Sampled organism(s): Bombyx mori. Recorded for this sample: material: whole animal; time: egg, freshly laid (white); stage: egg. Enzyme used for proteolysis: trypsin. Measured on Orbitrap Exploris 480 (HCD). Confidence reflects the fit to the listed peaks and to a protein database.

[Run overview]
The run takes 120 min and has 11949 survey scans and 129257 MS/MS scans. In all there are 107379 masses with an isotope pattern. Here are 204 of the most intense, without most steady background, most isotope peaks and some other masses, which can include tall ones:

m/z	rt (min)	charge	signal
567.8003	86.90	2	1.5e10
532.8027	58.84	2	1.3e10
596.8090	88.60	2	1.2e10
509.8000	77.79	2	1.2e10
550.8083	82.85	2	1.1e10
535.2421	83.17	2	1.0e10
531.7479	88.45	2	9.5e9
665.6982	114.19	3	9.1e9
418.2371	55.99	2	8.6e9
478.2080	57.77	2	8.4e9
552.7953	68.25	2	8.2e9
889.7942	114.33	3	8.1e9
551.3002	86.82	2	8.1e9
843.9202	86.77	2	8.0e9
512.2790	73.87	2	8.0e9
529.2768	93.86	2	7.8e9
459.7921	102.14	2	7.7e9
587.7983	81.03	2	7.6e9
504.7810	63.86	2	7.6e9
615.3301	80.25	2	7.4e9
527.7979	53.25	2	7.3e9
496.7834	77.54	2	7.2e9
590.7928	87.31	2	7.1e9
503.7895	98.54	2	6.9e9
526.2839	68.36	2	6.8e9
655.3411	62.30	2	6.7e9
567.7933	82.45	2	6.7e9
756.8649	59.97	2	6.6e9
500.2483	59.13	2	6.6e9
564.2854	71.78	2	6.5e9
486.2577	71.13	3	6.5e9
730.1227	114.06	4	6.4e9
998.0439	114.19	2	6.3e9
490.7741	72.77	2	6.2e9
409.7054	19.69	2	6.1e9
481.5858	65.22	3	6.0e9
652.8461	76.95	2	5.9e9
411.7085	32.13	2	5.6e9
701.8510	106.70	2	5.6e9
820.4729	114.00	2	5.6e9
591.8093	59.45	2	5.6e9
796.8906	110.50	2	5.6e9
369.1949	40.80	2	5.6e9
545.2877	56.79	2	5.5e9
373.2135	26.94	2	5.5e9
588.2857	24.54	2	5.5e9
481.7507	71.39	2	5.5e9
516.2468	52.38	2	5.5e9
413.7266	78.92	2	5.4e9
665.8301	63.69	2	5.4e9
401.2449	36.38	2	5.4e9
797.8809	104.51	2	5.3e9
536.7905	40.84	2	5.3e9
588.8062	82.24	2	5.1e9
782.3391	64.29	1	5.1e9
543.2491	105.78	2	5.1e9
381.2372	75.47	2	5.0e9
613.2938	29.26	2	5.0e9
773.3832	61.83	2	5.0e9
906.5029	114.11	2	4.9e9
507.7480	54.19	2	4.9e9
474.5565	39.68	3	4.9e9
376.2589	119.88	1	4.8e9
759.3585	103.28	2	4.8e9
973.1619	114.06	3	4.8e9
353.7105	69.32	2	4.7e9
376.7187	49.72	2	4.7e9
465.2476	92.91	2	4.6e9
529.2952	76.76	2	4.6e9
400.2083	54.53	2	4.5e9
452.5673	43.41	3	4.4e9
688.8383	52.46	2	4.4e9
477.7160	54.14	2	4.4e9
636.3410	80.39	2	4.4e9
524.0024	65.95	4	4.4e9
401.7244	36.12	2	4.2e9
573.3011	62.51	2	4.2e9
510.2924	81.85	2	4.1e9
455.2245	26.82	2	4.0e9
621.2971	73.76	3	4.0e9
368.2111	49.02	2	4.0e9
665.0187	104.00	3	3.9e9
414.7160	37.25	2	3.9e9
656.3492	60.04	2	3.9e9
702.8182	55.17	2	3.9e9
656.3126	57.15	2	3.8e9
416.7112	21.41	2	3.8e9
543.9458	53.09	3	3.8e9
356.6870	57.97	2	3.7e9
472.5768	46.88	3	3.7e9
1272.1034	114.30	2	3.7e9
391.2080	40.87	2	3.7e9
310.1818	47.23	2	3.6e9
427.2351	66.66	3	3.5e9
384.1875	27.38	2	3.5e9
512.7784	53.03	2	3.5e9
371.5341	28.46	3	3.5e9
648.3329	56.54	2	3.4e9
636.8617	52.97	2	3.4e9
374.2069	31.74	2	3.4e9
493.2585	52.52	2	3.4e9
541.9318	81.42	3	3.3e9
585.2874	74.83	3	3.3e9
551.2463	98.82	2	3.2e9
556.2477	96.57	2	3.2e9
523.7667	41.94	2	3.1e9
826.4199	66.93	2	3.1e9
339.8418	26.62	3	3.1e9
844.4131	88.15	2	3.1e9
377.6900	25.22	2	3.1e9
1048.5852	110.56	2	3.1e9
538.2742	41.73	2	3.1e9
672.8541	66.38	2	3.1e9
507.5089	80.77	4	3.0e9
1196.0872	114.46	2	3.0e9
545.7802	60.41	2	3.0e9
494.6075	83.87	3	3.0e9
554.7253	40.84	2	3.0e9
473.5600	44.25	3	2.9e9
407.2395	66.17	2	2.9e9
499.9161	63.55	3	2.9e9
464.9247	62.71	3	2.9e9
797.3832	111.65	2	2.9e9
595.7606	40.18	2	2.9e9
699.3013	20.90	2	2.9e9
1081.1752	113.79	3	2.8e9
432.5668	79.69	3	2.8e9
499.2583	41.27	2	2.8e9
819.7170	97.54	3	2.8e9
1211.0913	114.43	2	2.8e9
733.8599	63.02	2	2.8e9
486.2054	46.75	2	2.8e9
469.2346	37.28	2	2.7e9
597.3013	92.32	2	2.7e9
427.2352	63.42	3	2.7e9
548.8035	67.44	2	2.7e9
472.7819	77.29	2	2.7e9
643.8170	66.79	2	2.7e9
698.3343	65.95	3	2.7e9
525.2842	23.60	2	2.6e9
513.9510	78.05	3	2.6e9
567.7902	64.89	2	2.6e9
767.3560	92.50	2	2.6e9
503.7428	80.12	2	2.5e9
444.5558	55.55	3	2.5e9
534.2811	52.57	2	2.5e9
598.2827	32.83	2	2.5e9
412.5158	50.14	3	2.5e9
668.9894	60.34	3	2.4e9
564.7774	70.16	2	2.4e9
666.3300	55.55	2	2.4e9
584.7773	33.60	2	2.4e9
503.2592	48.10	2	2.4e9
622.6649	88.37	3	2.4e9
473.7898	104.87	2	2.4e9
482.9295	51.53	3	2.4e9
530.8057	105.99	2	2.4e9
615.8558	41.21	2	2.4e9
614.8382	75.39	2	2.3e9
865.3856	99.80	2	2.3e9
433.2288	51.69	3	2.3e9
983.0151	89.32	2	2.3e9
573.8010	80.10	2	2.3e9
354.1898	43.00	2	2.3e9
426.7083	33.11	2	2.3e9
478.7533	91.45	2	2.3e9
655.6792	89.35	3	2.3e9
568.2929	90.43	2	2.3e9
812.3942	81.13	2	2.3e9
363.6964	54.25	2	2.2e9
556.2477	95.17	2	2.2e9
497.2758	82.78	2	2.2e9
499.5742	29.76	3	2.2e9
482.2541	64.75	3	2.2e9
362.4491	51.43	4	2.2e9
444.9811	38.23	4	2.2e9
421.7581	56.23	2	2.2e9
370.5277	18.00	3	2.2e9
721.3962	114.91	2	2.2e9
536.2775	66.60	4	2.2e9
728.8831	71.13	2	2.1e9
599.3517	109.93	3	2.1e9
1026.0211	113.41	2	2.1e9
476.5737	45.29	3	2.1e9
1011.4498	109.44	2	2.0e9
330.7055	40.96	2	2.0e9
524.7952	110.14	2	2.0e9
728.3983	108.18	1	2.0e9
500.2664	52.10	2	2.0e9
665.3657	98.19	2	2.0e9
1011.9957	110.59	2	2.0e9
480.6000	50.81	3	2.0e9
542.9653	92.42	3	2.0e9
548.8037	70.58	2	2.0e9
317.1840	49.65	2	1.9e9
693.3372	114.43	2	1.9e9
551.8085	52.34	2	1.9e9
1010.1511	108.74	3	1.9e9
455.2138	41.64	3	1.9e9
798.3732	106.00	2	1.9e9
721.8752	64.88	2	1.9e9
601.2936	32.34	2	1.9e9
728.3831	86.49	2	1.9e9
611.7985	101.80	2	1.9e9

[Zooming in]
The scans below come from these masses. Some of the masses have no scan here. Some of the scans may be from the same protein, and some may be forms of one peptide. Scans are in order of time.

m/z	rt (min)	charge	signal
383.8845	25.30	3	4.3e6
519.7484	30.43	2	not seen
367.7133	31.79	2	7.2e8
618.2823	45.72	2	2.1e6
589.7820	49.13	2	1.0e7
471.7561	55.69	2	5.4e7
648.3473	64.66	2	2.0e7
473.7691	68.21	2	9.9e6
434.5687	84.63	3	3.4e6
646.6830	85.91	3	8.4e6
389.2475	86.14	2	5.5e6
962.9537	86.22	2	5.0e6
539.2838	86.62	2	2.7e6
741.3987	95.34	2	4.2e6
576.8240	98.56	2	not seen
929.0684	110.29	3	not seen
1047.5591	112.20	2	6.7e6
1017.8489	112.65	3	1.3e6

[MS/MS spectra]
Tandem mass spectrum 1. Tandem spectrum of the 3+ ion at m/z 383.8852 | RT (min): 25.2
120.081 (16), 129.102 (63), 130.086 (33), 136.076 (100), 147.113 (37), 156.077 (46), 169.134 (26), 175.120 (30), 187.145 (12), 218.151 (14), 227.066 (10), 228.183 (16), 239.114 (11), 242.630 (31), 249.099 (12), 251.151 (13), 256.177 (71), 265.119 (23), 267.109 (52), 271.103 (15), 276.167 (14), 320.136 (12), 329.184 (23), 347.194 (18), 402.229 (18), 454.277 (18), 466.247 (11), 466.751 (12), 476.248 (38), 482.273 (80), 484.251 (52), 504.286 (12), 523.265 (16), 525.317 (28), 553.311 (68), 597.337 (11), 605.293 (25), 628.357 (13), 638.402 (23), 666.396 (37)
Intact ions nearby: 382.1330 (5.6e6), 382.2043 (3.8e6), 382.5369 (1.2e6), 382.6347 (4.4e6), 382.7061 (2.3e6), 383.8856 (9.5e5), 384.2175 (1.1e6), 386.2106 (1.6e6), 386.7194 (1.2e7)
Match: RVPEAIHEAK, very high
From: Glyoxylate reductase/hydroxypyruvate reductase (733128, Q1HPN4)
Interpreted peaks: 147.113 y1, 218.151 y2, 347.194 y3, 484.251 y4, 242.630 y4^2+, 597.337 y5, 256.177 b2, 482.273 b4, 553.311 b5, 666.396 b6, 402.229 b7^2+, 466.751 b8^2+, 129.102 y1-H2O, 130.086 y1-NH3, 329.184 y3-H2O, 120.081 b2-NH3^2+, 228.183 a2, 454.277 a4, 525.317 a5, 638.402 a6, 239.114 internal-HE-CO, 249.099 internal-HE-H2O, 251.151 internal-IH, 267.109 internal-HE

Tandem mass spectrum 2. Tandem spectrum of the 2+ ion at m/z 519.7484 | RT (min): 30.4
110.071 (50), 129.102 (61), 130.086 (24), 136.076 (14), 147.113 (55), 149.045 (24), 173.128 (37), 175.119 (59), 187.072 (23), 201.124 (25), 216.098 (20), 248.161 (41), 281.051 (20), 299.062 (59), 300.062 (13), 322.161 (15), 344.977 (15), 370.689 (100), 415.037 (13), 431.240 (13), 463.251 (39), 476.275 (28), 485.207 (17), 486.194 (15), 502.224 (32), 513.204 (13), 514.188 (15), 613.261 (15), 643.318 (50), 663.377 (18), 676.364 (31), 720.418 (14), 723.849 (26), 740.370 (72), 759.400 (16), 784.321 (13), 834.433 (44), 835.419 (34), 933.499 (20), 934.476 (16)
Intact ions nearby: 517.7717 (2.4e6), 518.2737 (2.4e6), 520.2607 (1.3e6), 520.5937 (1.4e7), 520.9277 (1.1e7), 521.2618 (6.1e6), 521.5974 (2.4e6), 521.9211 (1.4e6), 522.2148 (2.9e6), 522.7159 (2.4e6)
Match: NTM(+15.99)SELTAR, high
From: Glyoxylate reductase/hydroxypyruvate reductase (733128, Q1HPN4)
Interpreted peaks: 175.119 y1, 676.364 y6, 216.098 b2, 759.400 y7-CH4SO

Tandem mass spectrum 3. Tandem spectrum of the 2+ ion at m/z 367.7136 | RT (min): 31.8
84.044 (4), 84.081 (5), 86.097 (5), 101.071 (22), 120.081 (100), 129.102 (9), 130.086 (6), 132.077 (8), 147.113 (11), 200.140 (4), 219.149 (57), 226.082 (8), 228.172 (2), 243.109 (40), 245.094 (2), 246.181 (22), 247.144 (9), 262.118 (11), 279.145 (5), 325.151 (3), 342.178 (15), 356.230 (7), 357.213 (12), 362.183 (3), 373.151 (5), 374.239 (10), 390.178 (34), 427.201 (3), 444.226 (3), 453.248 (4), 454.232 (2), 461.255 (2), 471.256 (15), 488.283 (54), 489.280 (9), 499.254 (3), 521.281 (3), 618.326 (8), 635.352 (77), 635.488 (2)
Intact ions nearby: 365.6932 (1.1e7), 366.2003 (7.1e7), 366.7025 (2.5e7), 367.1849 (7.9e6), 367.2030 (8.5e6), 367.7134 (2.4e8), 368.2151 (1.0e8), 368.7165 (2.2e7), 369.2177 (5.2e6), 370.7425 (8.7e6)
Match: none found

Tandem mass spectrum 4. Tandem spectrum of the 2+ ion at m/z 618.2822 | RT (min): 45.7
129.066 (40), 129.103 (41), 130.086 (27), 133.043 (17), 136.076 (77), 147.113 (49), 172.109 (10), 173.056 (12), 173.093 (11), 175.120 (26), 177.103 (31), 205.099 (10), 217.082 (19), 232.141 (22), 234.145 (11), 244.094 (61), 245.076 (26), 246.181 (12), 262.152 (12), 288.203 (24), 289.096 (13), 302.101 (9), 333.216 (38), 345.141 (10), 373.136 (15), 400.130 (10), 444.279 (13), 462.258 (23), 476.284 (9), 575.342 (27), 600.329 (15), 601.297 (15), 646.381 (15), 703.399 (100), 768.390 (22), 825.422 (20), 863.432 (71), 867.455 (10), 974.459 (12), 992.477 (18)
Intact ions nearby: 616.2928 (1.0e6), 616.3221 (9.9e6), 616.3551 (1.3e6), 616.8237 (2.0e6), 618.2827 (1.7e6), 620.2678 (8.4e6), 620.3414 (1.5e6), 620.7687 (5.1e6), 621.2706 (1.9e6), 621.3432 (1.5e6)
Match: AGDEC(+57.02)GALESVK, very high
From: Glycine cleavage system H protein (101737703, A0A8R2QUX3)
Interpreted peaks: 147.113 y1, 246.181 y2, 333.216 y3, 462.258 y4, 575.342 y5, 646.381 y6, 703.399 y7, 863.432 y8, 992.477 y9, 129.066 b2, 244.094 b3, 373.136 b4, 129.103 y1-H2O, 130.086 y1-NH3, 974.459 y9-H2O, 345.141 a4, 173.056 internal-GD, 217.082 internal-ES, 245.076 internal-DE, 289.096 internal-C(+57.02)GA, 302.101 internal-GDE, 133.043 imm(C(cam))

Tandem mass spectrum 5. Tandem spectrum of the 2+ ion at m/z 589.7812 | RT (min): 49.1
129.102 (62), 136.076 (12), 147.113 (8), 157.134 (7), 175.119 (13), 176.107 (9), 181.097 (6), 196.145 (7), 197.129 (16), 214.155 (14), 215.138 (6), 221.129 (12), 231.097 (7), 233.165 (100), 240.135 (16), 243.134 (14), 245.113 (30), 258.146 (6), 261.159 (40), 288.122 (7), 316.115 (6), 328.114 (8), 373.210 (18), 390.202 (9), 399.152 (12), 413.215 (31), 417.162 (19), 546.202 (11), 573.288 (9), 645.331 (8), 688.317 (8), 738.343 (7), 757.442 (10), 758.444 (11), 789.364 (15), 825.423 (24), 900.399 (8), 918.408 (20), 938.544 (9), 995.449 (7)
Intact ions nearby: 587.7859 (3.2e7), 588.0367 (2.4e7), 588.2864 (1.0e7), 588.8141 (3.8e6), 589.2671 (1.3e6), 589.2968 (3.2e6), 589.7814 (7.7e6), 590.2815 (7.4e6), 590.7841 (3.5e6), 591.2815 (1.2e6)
Match: FLETDAEKPE, very high
From: Glycine cleavage system H protein (101737703, A0A8R2QUX3)
Interpreted peaks: 245.113 y2, 373.210 y3, 573.288 y5, 688.317 y6, 789.364 y7, 918.408 y8, 261.159 b2, 390.202 b3, 900.399 y8-H2O, 233.165 a2, 215.138 internal-LE-CO, 231.097 internal-ET, 240.135 internal-EK-H2O, 243.134 internal-LE, 258.146 internal-EK, 288.122 internal-TDA, 316.115 internal-DAE, 417.162 internal-ETDA

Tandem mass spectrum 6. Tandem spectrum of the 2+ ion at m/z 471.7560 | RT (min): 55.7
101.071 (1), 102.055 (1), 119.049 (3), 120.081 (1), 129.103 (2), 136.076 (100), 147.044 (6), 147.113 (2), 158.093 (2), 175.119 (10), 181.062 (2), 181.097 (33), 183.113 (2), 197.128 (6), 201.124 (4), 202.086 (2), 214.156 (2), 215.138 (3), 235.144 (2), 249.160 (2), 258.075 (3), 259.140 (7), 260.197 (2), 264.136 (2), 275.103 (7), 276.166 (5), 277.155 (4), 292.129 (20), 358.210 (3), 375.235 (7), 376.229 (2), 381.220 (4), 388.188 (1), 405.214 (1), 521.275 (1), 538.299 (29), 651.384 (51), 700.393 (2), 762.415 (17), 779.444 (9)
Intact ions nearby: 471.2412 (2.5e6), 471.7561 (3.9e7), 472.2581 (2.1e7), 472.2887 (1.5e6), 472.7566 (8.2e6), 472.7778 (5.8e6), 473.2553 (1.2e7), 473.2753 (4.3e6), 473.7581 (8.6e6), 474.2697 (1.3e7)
Match: YQIYVTR, very high
From: Glyoxylate reductase/hydroxypyruvate reductase (733128, Q1HPN4)
Interpreted peaks: 175.119 y1, 276.166 y2, 375.235 y3, 538.299 y4, 651.384 y5, 779.444 y6, 292.129 b2, 405.214 b3, 158.093 y1-NH3, 259.140 y2-NH3, 358.210 y3-NH3, 521.275 y4-NH3, 762.415 y6-NH3, 381.220 y6-H2O^2+, 275.103 b2-NH3, 388.188 b3-NH3, 264.136 a2, 183.113 internal-VT-H2O, 201.124 internal-VT, 249.160 internal-IY-CO, 277.155 internal-IY, 101.071 imm(Q), 136.076 imm(Y)

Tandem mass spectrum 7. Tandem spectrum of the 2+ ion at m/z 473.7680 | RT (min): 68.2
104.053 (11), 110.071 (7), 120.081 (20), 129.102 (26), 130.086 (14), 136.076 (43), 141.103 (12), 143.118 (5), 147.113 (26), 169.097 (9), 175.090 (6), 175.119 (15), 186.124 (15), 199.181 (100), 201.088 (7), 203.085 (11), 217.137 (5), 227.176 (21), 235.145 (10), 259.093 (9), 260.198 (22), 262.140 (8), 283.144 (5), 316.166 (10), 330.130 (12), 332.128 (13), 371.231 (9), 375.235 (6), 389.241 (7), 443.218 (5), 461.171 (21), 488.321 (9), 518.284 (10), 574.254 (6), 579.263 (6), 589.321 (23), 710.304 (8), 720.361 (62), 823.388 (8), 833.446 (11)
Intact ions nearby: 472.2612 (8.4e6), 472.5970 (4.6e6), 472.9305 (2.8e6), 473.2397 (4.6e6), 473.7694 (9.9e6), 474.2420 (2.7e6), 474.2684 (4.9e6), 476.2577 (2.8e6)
Match: LIMAEELK, very high
From: Tetratricopeptide repeat protein 1 (101745822, A0A8R1WHQ8)
Interpreted peaks: 147.113 y1, 260.198 y2, 389.241 y3, 518.284 y4, 589.321 y5, 720.361 y6, 833.446 y7, 227.176 b2, 129.102 y1-H2O, 130.086 y1-NH3, 371.231 y3-H2O, 199.181 a2, 175.090 internal-MA-CO, 201.088 internal-AE, 203.085 internal-MA, 259.093 internal-EE, 330.130 internal-AEE, 332.128 internal-MAE, 443.218 internal-AEEL, 461.171 internal-MAEE, 104.053 imm(M)

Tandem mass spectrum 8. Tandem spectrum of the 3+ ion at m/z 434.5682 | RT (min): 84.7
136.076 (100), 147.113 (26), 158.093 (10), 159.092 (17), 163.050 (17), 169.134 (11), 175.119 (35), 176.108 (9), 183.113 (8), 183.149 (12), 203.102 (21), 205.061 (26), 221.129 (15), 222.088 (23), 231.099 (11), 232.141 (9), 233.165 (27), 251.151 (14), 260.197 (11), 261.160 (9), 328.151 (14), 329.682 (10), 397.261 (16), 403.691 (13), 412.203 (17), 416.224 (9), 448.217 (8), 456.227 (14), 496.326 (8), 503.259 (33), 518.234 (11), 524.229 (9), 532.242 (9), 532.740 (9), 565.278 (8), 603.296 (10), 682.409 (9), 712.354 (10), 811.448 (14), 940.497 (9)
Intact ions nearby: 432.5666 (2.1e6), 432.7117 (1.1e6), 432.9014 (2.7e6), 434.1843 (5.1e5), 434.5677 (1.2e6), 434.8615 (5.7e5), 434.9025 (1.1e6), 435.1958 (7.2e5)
Match: IFTEEWVHIK, very high
From: Ras GTPase-activating-like protein IQGAP1 (A0A8R2G9Q5)
Interpreted peaks: 147.113 y1, 260.197 y2, 397.261 y3, 496.326 y4, 682.409 y5, 811.448 y6, 940.497 y7, 261.160 b2, 233.165 a2, 159.092 imm(W)

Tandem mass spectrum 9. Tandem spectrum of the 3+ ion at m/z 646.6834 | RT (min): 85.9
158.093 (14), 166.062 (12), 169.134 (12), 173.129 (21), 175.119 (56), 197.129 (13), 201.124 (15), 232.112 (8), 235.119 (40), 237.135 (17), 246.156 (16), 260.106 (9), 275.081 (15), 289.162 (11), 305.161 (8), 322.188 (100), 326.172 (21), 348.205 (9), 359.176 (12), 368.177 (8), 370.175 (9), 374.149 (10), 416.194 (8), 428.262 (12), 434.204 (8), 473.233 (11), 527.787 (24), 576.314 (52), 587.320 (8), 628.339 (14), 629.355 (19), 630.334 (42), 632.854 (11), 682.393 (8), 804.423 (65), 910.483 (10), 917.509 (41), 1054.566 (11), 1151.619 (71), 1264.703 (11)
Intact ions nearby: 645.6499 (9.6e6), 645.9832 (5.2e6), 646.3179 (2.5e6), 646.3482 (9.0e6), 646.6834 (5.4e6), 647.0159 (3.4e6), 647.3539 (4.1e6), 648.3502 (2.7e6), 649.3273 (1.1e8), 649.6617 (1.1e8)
Match: LSNC(+57.02)VVLPHIGSATIEAR as its M+1 isotope, very high
From: Glyoxylate reductase/hydroxypyruvate reductase (733128, Q1HPN4)
Interpreted peaks: 175.119 y1, 246.156 y2, 804.423 y8, 917.509 y9, 1054.566 y10, 527.787 y10^2+, 1151.619 y11, 576.314 y11^2+, 1264.703 y12, 632.854 y12^2+, 682.393 y13^2+, 201.124 b2, 158.093 y1-NH3, 630.334 b12-H2O^2+, 173.129 a2, 232.112 internal-C(+57.02)V-CO, 235.119 internal-PH, 260.106 internal-C(+57.02)V, 275.081 internal-NC(+57.02), 348.205 internal-LPH, 359.176 internal-C(+57.02)VV, 374.149 internal-NC(+57.02)V

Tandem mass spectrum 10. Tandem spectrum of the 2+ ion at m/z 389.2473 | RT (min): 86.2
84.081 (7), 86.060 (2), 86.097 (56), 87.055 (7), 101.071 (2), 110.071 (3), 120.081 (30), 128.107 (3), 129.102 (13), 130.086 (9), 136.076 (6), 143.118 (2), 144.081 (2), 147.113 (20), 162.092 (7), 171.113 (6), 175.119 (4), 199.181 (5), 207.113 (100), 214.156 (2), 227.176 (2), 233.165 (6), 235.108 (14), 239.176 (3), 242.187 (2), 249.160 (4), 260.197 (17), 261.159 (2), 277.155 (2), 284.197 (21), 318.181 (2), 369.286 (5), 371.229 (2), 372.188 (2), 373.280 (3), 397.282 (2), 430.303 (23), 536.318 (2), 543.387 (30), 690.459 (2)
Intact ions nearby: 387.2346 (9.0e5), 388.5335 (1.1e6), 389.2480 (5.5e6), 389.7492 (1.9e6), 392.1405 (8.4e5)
Match: SFIGLIK, high
From: TNFSF13 (100862756, E9JEJ1)
Interpreted peaks: 147.113 y1, 260.197 y2, 373.280 y3, 430.303 y4, 543.387 y5, 690.459 y6, 235.108 b2, 129.102 y1-H2O, 130.086 y1-NH3, 242.187 y2-H2O, 207.113 a2, 143.118 internal-IG-CO, 171.113 internal-IG, 199.181 internal-LI-CO, 227.176 internal-LI, 233.165 internal-FI-CO, 261.159 internal-FI, 284.197 internal-IGL, 318.181 internal-FIG, 397.282 internal-IGLI, 84.081 imm(K-NH3), 86.097 imm(L/I), 120.081 imm(F)

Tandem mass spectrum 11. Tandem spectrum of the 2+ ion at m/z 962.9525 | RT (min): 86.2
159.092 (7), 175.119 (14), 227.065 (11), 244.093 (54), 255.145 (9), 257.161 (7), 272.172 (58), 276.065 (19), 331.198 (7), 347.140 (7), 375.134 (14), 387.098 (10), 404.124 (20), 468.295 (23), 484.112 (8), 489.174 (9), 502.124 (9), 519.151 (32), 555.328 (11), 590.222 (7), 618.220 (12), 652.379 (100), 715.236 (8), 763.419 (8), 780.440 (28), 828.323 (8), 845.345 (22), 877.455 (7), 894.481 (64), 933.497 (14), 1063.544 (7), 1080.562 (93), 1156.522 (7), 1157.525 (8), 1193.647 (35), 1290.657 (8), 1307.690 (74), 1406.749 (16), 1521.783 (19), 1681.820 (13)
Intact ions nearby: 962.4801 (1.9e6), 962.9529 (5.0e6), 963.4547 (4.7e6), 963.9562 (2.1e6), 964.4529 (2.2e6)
Match: DQC(+57.02)DVNLWNQPSPVPR, very high
From: Glyoxylate reductase/hydroxypyruvate reductase (733128, Q1HPN4)
Interpreted peaks: 175.119 y1, 272.172 y2, 468.295 y4, 555.328 y5, 652.379 y6, 780.440 y7, 894.481 y8, 1080.562 y9, 1193.647 y10, 1307.690 y11, 1406.749 y12, 1521.783 y13, 1681.820 y14, 244.093 b2, 404.124 b3, 519.151 b4, 618.220 b5, 845.345 b7, 255.145 y2-NH3, 763.419 y7-NH3, 877.455 y8-NH3, 1063.544 y9-NH3, 1290.657 y11-NH3, 227.065 b2-NH3, 387.098 b3-NH3, 502.124 b4-NH3, 715.236 b6-NH3, 828.323 b7-NH3, 590.222 a5, 276.065 internal-C(+57.02)D, 375.134 internal-C(+57.02)DV, 489.174 internal-C(+57.02)DVN, 159.092 imm(W)

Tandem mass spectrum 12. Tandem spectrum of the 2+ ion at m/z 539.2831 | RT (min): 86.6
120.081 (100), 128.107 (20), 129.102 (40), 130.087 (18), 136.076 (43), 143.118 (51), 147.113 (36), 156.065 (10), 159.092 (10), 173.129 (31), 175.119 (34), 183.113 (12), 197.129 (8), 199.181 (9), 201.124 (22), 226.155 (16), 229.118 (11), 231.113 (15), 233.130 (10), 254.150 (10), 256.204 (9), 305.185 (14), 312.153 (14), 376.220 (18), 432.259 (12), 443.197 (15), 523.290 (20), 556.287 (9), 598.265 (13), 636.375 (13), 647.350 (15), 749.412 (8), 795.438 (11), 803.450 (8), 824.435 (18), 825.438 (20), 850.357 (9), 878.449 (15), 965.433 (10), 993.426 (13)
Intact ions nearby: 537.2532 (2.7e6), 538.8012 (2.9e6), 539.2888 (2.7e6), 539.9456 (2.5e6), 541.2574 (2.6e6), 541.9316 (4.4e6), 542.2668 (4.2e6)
Match: SLEIESMIR, low; or LC(+57.02)RSGAERK as its M+1 isotope, very low
More than one peptide fits the precursor and some of the fragments.
From: Dolichyl-diphosphooligosaccharide-protein glycosyltransferase subunit TMEM258 (A0A8R2LUY7), if the peptide is right
Interpreted peaks for the first candidate: 175.119 y1, 201.124 b2, 183.113 b2-H2O, 312.153 b3-H2O, 173.129 a2

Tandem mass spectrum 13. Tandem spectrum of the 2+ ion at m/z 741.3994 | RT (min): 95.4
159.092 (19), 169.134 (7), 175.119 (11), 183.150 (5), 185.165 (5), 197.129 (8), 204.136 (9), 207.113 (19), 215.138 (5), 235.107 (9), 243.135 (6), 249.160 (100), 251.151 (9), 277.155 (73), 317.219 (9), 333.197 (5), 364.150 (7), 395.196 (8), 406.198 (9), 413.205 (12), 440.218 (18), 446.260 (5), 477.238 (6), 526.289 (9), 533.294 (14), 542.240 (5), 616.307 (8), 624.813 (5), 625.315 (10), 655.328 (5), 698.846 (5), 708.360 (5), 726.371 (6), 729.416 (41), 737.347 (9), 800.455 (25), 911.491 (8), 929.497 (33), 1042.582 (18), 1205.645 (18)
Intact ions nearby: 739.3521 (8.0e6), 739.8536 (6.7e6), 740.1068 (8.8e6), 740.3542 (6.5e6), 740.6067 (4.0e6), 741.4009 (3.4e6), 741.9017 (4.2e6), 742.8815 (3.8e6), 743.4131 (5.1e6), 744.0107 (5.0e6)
Match: YLYIEAPVSEIGK, very high
From: F-box domain-containing protein (A0A8R1WGV8)
Interpreted peaks: 204.136 y2, 317.219 y3, 446.260 y4, 533.294 y5, 729.416 y7, 800.455 y8, 929.497 y9, 1042.582 y10, 1205.645 y11, 277.155 b2, 440.218 b3, 911.491 y9-H2O, 249.160 a2, 169.134 internal-PV-CO, 197.129 internal-PV, 215.138 internal-IE-CO, 243.135 internal-IE, 406.198 internal-YIE, 413.205 internal-PVSE, 477.238 internal-YIEA, 526.289 internal-PVSEI

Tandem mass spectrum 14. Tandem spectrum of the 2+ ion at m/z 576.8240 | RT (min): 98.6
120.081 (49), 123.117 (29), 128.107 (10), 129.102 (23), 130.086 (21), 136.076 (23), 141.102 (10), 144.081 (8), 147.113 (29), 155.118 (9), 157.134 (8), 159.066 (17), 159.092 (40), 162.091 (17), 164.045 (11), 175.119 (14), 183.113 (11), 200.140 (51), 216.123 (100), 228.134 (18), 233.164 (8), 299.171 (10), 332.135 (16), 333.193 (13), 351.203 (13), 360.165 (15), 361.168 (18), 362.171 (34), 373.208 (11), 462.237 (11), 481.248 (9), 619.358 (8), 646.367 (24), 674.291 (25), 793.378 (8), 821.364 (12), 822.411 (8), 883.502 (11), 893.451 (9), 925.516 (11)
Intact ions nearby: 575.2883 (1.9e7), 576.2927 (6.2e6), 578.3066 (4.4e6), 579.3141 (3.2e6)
Match: NIAINYIFGK, high
From: F-box domain-containing protein (A0A8R1WGV8)
Interpreted peaks: 147.113 y1, 351.203 y3, 925.516 y8, 228.134 b2, 299.171 b3, 129.102 y1-H2O, 130.086 y1-NH3, 333.193 y3-H2O, 200.140 a2, 462.237 internal-AINY, 481.248 internal-YIFG, 120.081 imm(F), 136.076 imm(Y)

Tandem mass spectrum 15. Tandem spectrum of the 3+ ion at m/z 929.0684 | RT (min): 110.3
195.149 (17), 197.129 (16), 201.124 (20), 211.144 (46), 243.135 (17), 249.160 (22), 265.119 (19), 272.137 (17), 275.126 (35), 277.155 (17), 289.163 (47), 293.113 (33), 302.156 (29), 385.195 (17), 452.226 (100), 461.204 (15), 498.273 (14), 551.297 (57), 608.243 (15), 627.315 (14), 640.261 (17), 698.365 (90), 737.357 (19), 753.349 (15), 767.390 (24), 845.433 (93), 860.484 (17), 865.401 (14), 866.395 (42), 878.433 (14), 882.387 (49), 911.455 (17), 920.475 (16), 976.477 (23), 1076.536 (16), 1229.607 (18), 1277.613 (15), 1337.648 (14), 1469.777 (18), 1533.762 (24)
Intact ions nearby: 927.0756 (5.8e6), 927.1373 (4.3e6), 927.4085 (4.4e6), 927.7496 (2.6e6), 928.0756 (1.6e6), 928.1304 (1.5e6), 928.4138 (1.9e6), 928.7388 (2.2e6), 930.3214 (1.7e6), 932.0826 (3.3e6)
Match: no confident match

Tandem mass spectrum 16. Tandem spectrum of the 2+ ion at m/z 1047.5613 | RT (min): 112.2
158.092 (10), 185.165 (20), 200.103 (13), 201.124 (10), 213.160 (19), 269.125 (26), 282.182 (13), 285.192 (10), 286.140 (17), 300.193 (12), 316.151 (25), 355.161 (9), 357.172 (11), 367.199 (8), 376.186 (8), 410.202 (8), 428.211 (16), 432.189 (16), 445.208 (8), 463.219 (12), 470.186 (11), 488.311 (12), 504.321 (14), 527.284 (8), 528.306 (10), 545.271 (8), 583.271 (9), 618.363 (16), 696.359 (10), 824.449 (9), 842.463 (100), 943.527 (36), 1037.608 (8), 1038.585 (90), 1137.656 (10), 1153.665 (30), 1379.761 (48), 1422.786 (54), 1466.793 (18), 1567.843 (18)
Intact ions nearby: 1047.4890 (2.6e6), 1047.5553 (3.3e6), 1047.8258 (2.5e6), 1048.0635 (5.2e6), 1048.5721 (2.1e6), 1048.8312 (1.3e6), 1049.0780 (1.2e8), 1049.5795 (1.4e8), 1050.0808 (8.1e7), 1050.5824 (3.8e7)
Match: AAGLDVTSPEPLPLDNPLFK, high
From: Glyoxylate reductase/hydroxypyruvate reductase (733128, Q1HPN4)
Interpreted peaks: 504.321 y4, 618.363 y5, 943.527 y8, 1153.665 y10, 1379.761 y12, 1466.793 y13, 1567.843 y14, 200.103 b3, 428.211 b5, 527.284 b6, 410.202 b5-H2O, 286.140 internal-GLD, 316.151 internal-DVT

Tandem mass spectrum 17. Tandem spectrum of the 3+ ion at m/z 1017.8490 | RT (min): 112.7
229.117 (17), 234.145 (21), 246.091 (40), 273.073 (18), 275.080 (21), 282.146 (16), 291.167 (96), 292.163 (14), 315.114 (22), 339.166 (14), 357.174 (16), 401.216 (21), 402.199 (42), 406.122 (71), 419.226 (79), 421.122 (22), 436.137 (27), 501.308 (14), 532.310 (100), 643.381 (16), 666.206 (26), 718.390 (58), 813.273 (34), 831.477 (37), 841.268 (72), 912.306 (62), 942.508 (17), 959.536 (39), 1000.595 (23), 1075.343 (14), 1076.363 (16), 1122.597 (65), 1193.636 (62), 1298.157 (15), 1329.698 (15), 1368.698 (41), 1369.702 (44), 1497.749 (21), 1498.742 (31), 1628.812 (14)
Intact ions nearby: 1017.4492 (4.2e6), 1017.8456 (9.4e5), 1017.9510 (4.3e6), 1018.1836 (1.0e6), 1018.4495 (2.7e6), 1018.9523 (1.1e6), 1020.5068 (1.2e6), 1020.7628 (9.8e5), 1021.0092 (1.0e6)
Match: EVAGVN(+0.98)GIYC(+57.02)SLTDKIDTELLDAAGPSLK as its M+1 isotope, low
From: Glyoxylate reductase/hydroxypyruvate reductase (733128, Q1HPN4), if the peptide is right
Interpreted peaks: 501.308 y5, 643.381 y7, 1329.698 y13, 1298.157 y24^2+, 229.117 b2, 357.174 b4, 282.146 b3-H2O, 339.166 b4-H2O

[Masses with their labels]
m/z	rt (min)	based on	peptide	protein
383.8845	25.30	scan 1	RVPEAIHEAK	Glyoxylate reductase/hydroxypyruvate reductase (Q1HPN4)
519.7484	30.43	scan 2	NTM(+15.99)SELTAR	Glyoxylate reductase/hydroxypyruvate reductase (Q1HPN4)
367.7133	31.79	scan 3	not assigned	-
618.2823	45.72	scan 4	AGDEC(+57.02)GALESVK	Glycine cleavage system H protein (A0A8R2QUX3)
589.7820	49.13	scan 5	FLETDAEKPE	Glycine cleavage system H protein (A0A8R2QUX3)
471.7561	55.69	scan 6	YQIYVTR	Glyoxylate reductase/hydroxypyruvate reductase (Q1HPN4)
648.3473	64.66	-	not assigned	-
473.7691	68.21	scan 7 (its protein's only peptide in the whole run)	LIMAEELK	Tetratricopeptide repeat protein 1 (A0A8R1WHQ8) (rests on one peptide)
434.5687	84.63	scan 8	IFTEEWVHIK	Ras GTPase-activating-like protein IQGAP1 (A0A8R2G9Q5)
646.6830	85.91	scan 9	LSNC(+57.02)VVLPHIGSATIEAR as its M+1 isotope	Glyoxylate reductase/hydroxypyruvate reductase (Q1HPN4)
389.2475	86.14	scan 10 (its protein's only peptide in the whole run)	SFIGLIK	TNFSF13 (E9JEJ1) (rests on one peptide)
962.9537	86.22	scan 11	DQC(+57.02)DVNLWNQPSPVPR	Glyoxylate reductase/hydroxypyruvate reductase (Q1HPN4)
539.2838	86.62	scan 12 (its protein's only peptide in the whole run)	SLEIESMIR (uncertain)	Dolichyl-diphosphooligosaccharide-protein glycosyltransferase subunit TMEM258 (A0A8R2LUY7), if the peptide is right (rests on one peptide)
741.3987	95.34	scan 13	YLYIEAPVSEIGK	F-box domain-containing protein (A0A8R1WGV8)
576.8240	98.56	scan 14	NIAINYIFGK	F-box domain-containing protein (A0A8R1WGV8)
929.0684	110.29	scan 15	not assigned	-
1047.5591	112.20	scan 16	AAGLDVTSPEPLPLDNPLFK	Glyoxylate reductase/hydroxypyruvate reductase (Q1HPN4)
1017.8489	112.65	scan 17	EVAGVN(+0.98)GIYC(+57.02)SLTDKIDTELLDAAGPSLK as its M+1 isotope (uncertain)	Glyoxylate reductase/hydroxypyruvate reductase (Q1HPN4), if the peptide is right

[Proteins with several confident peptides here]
- Scans 1, 2, 6, 9, 11 and 16: 6 peptides of Glyoxylate reductase/hydroxypyruvate reductase (733128, Q1HPN4). These scans cover residues 30-36, 49-64, 147-156 and 286-332 of its 348 residues. Scan 17 may belong here too.
- Scans 4 and 5: 2 peptides of Glycine cleavage system H protein (101737703, A0A8R2QUX3). These scans cover residues 87-98 and 158-167 of its 167 residues.
- Scans 13 and 14: 2 peptides of F-box domain-containing protein (A0A8R1WGV8). These scans cover residues 127-136 and 519-531 of its 585 residues.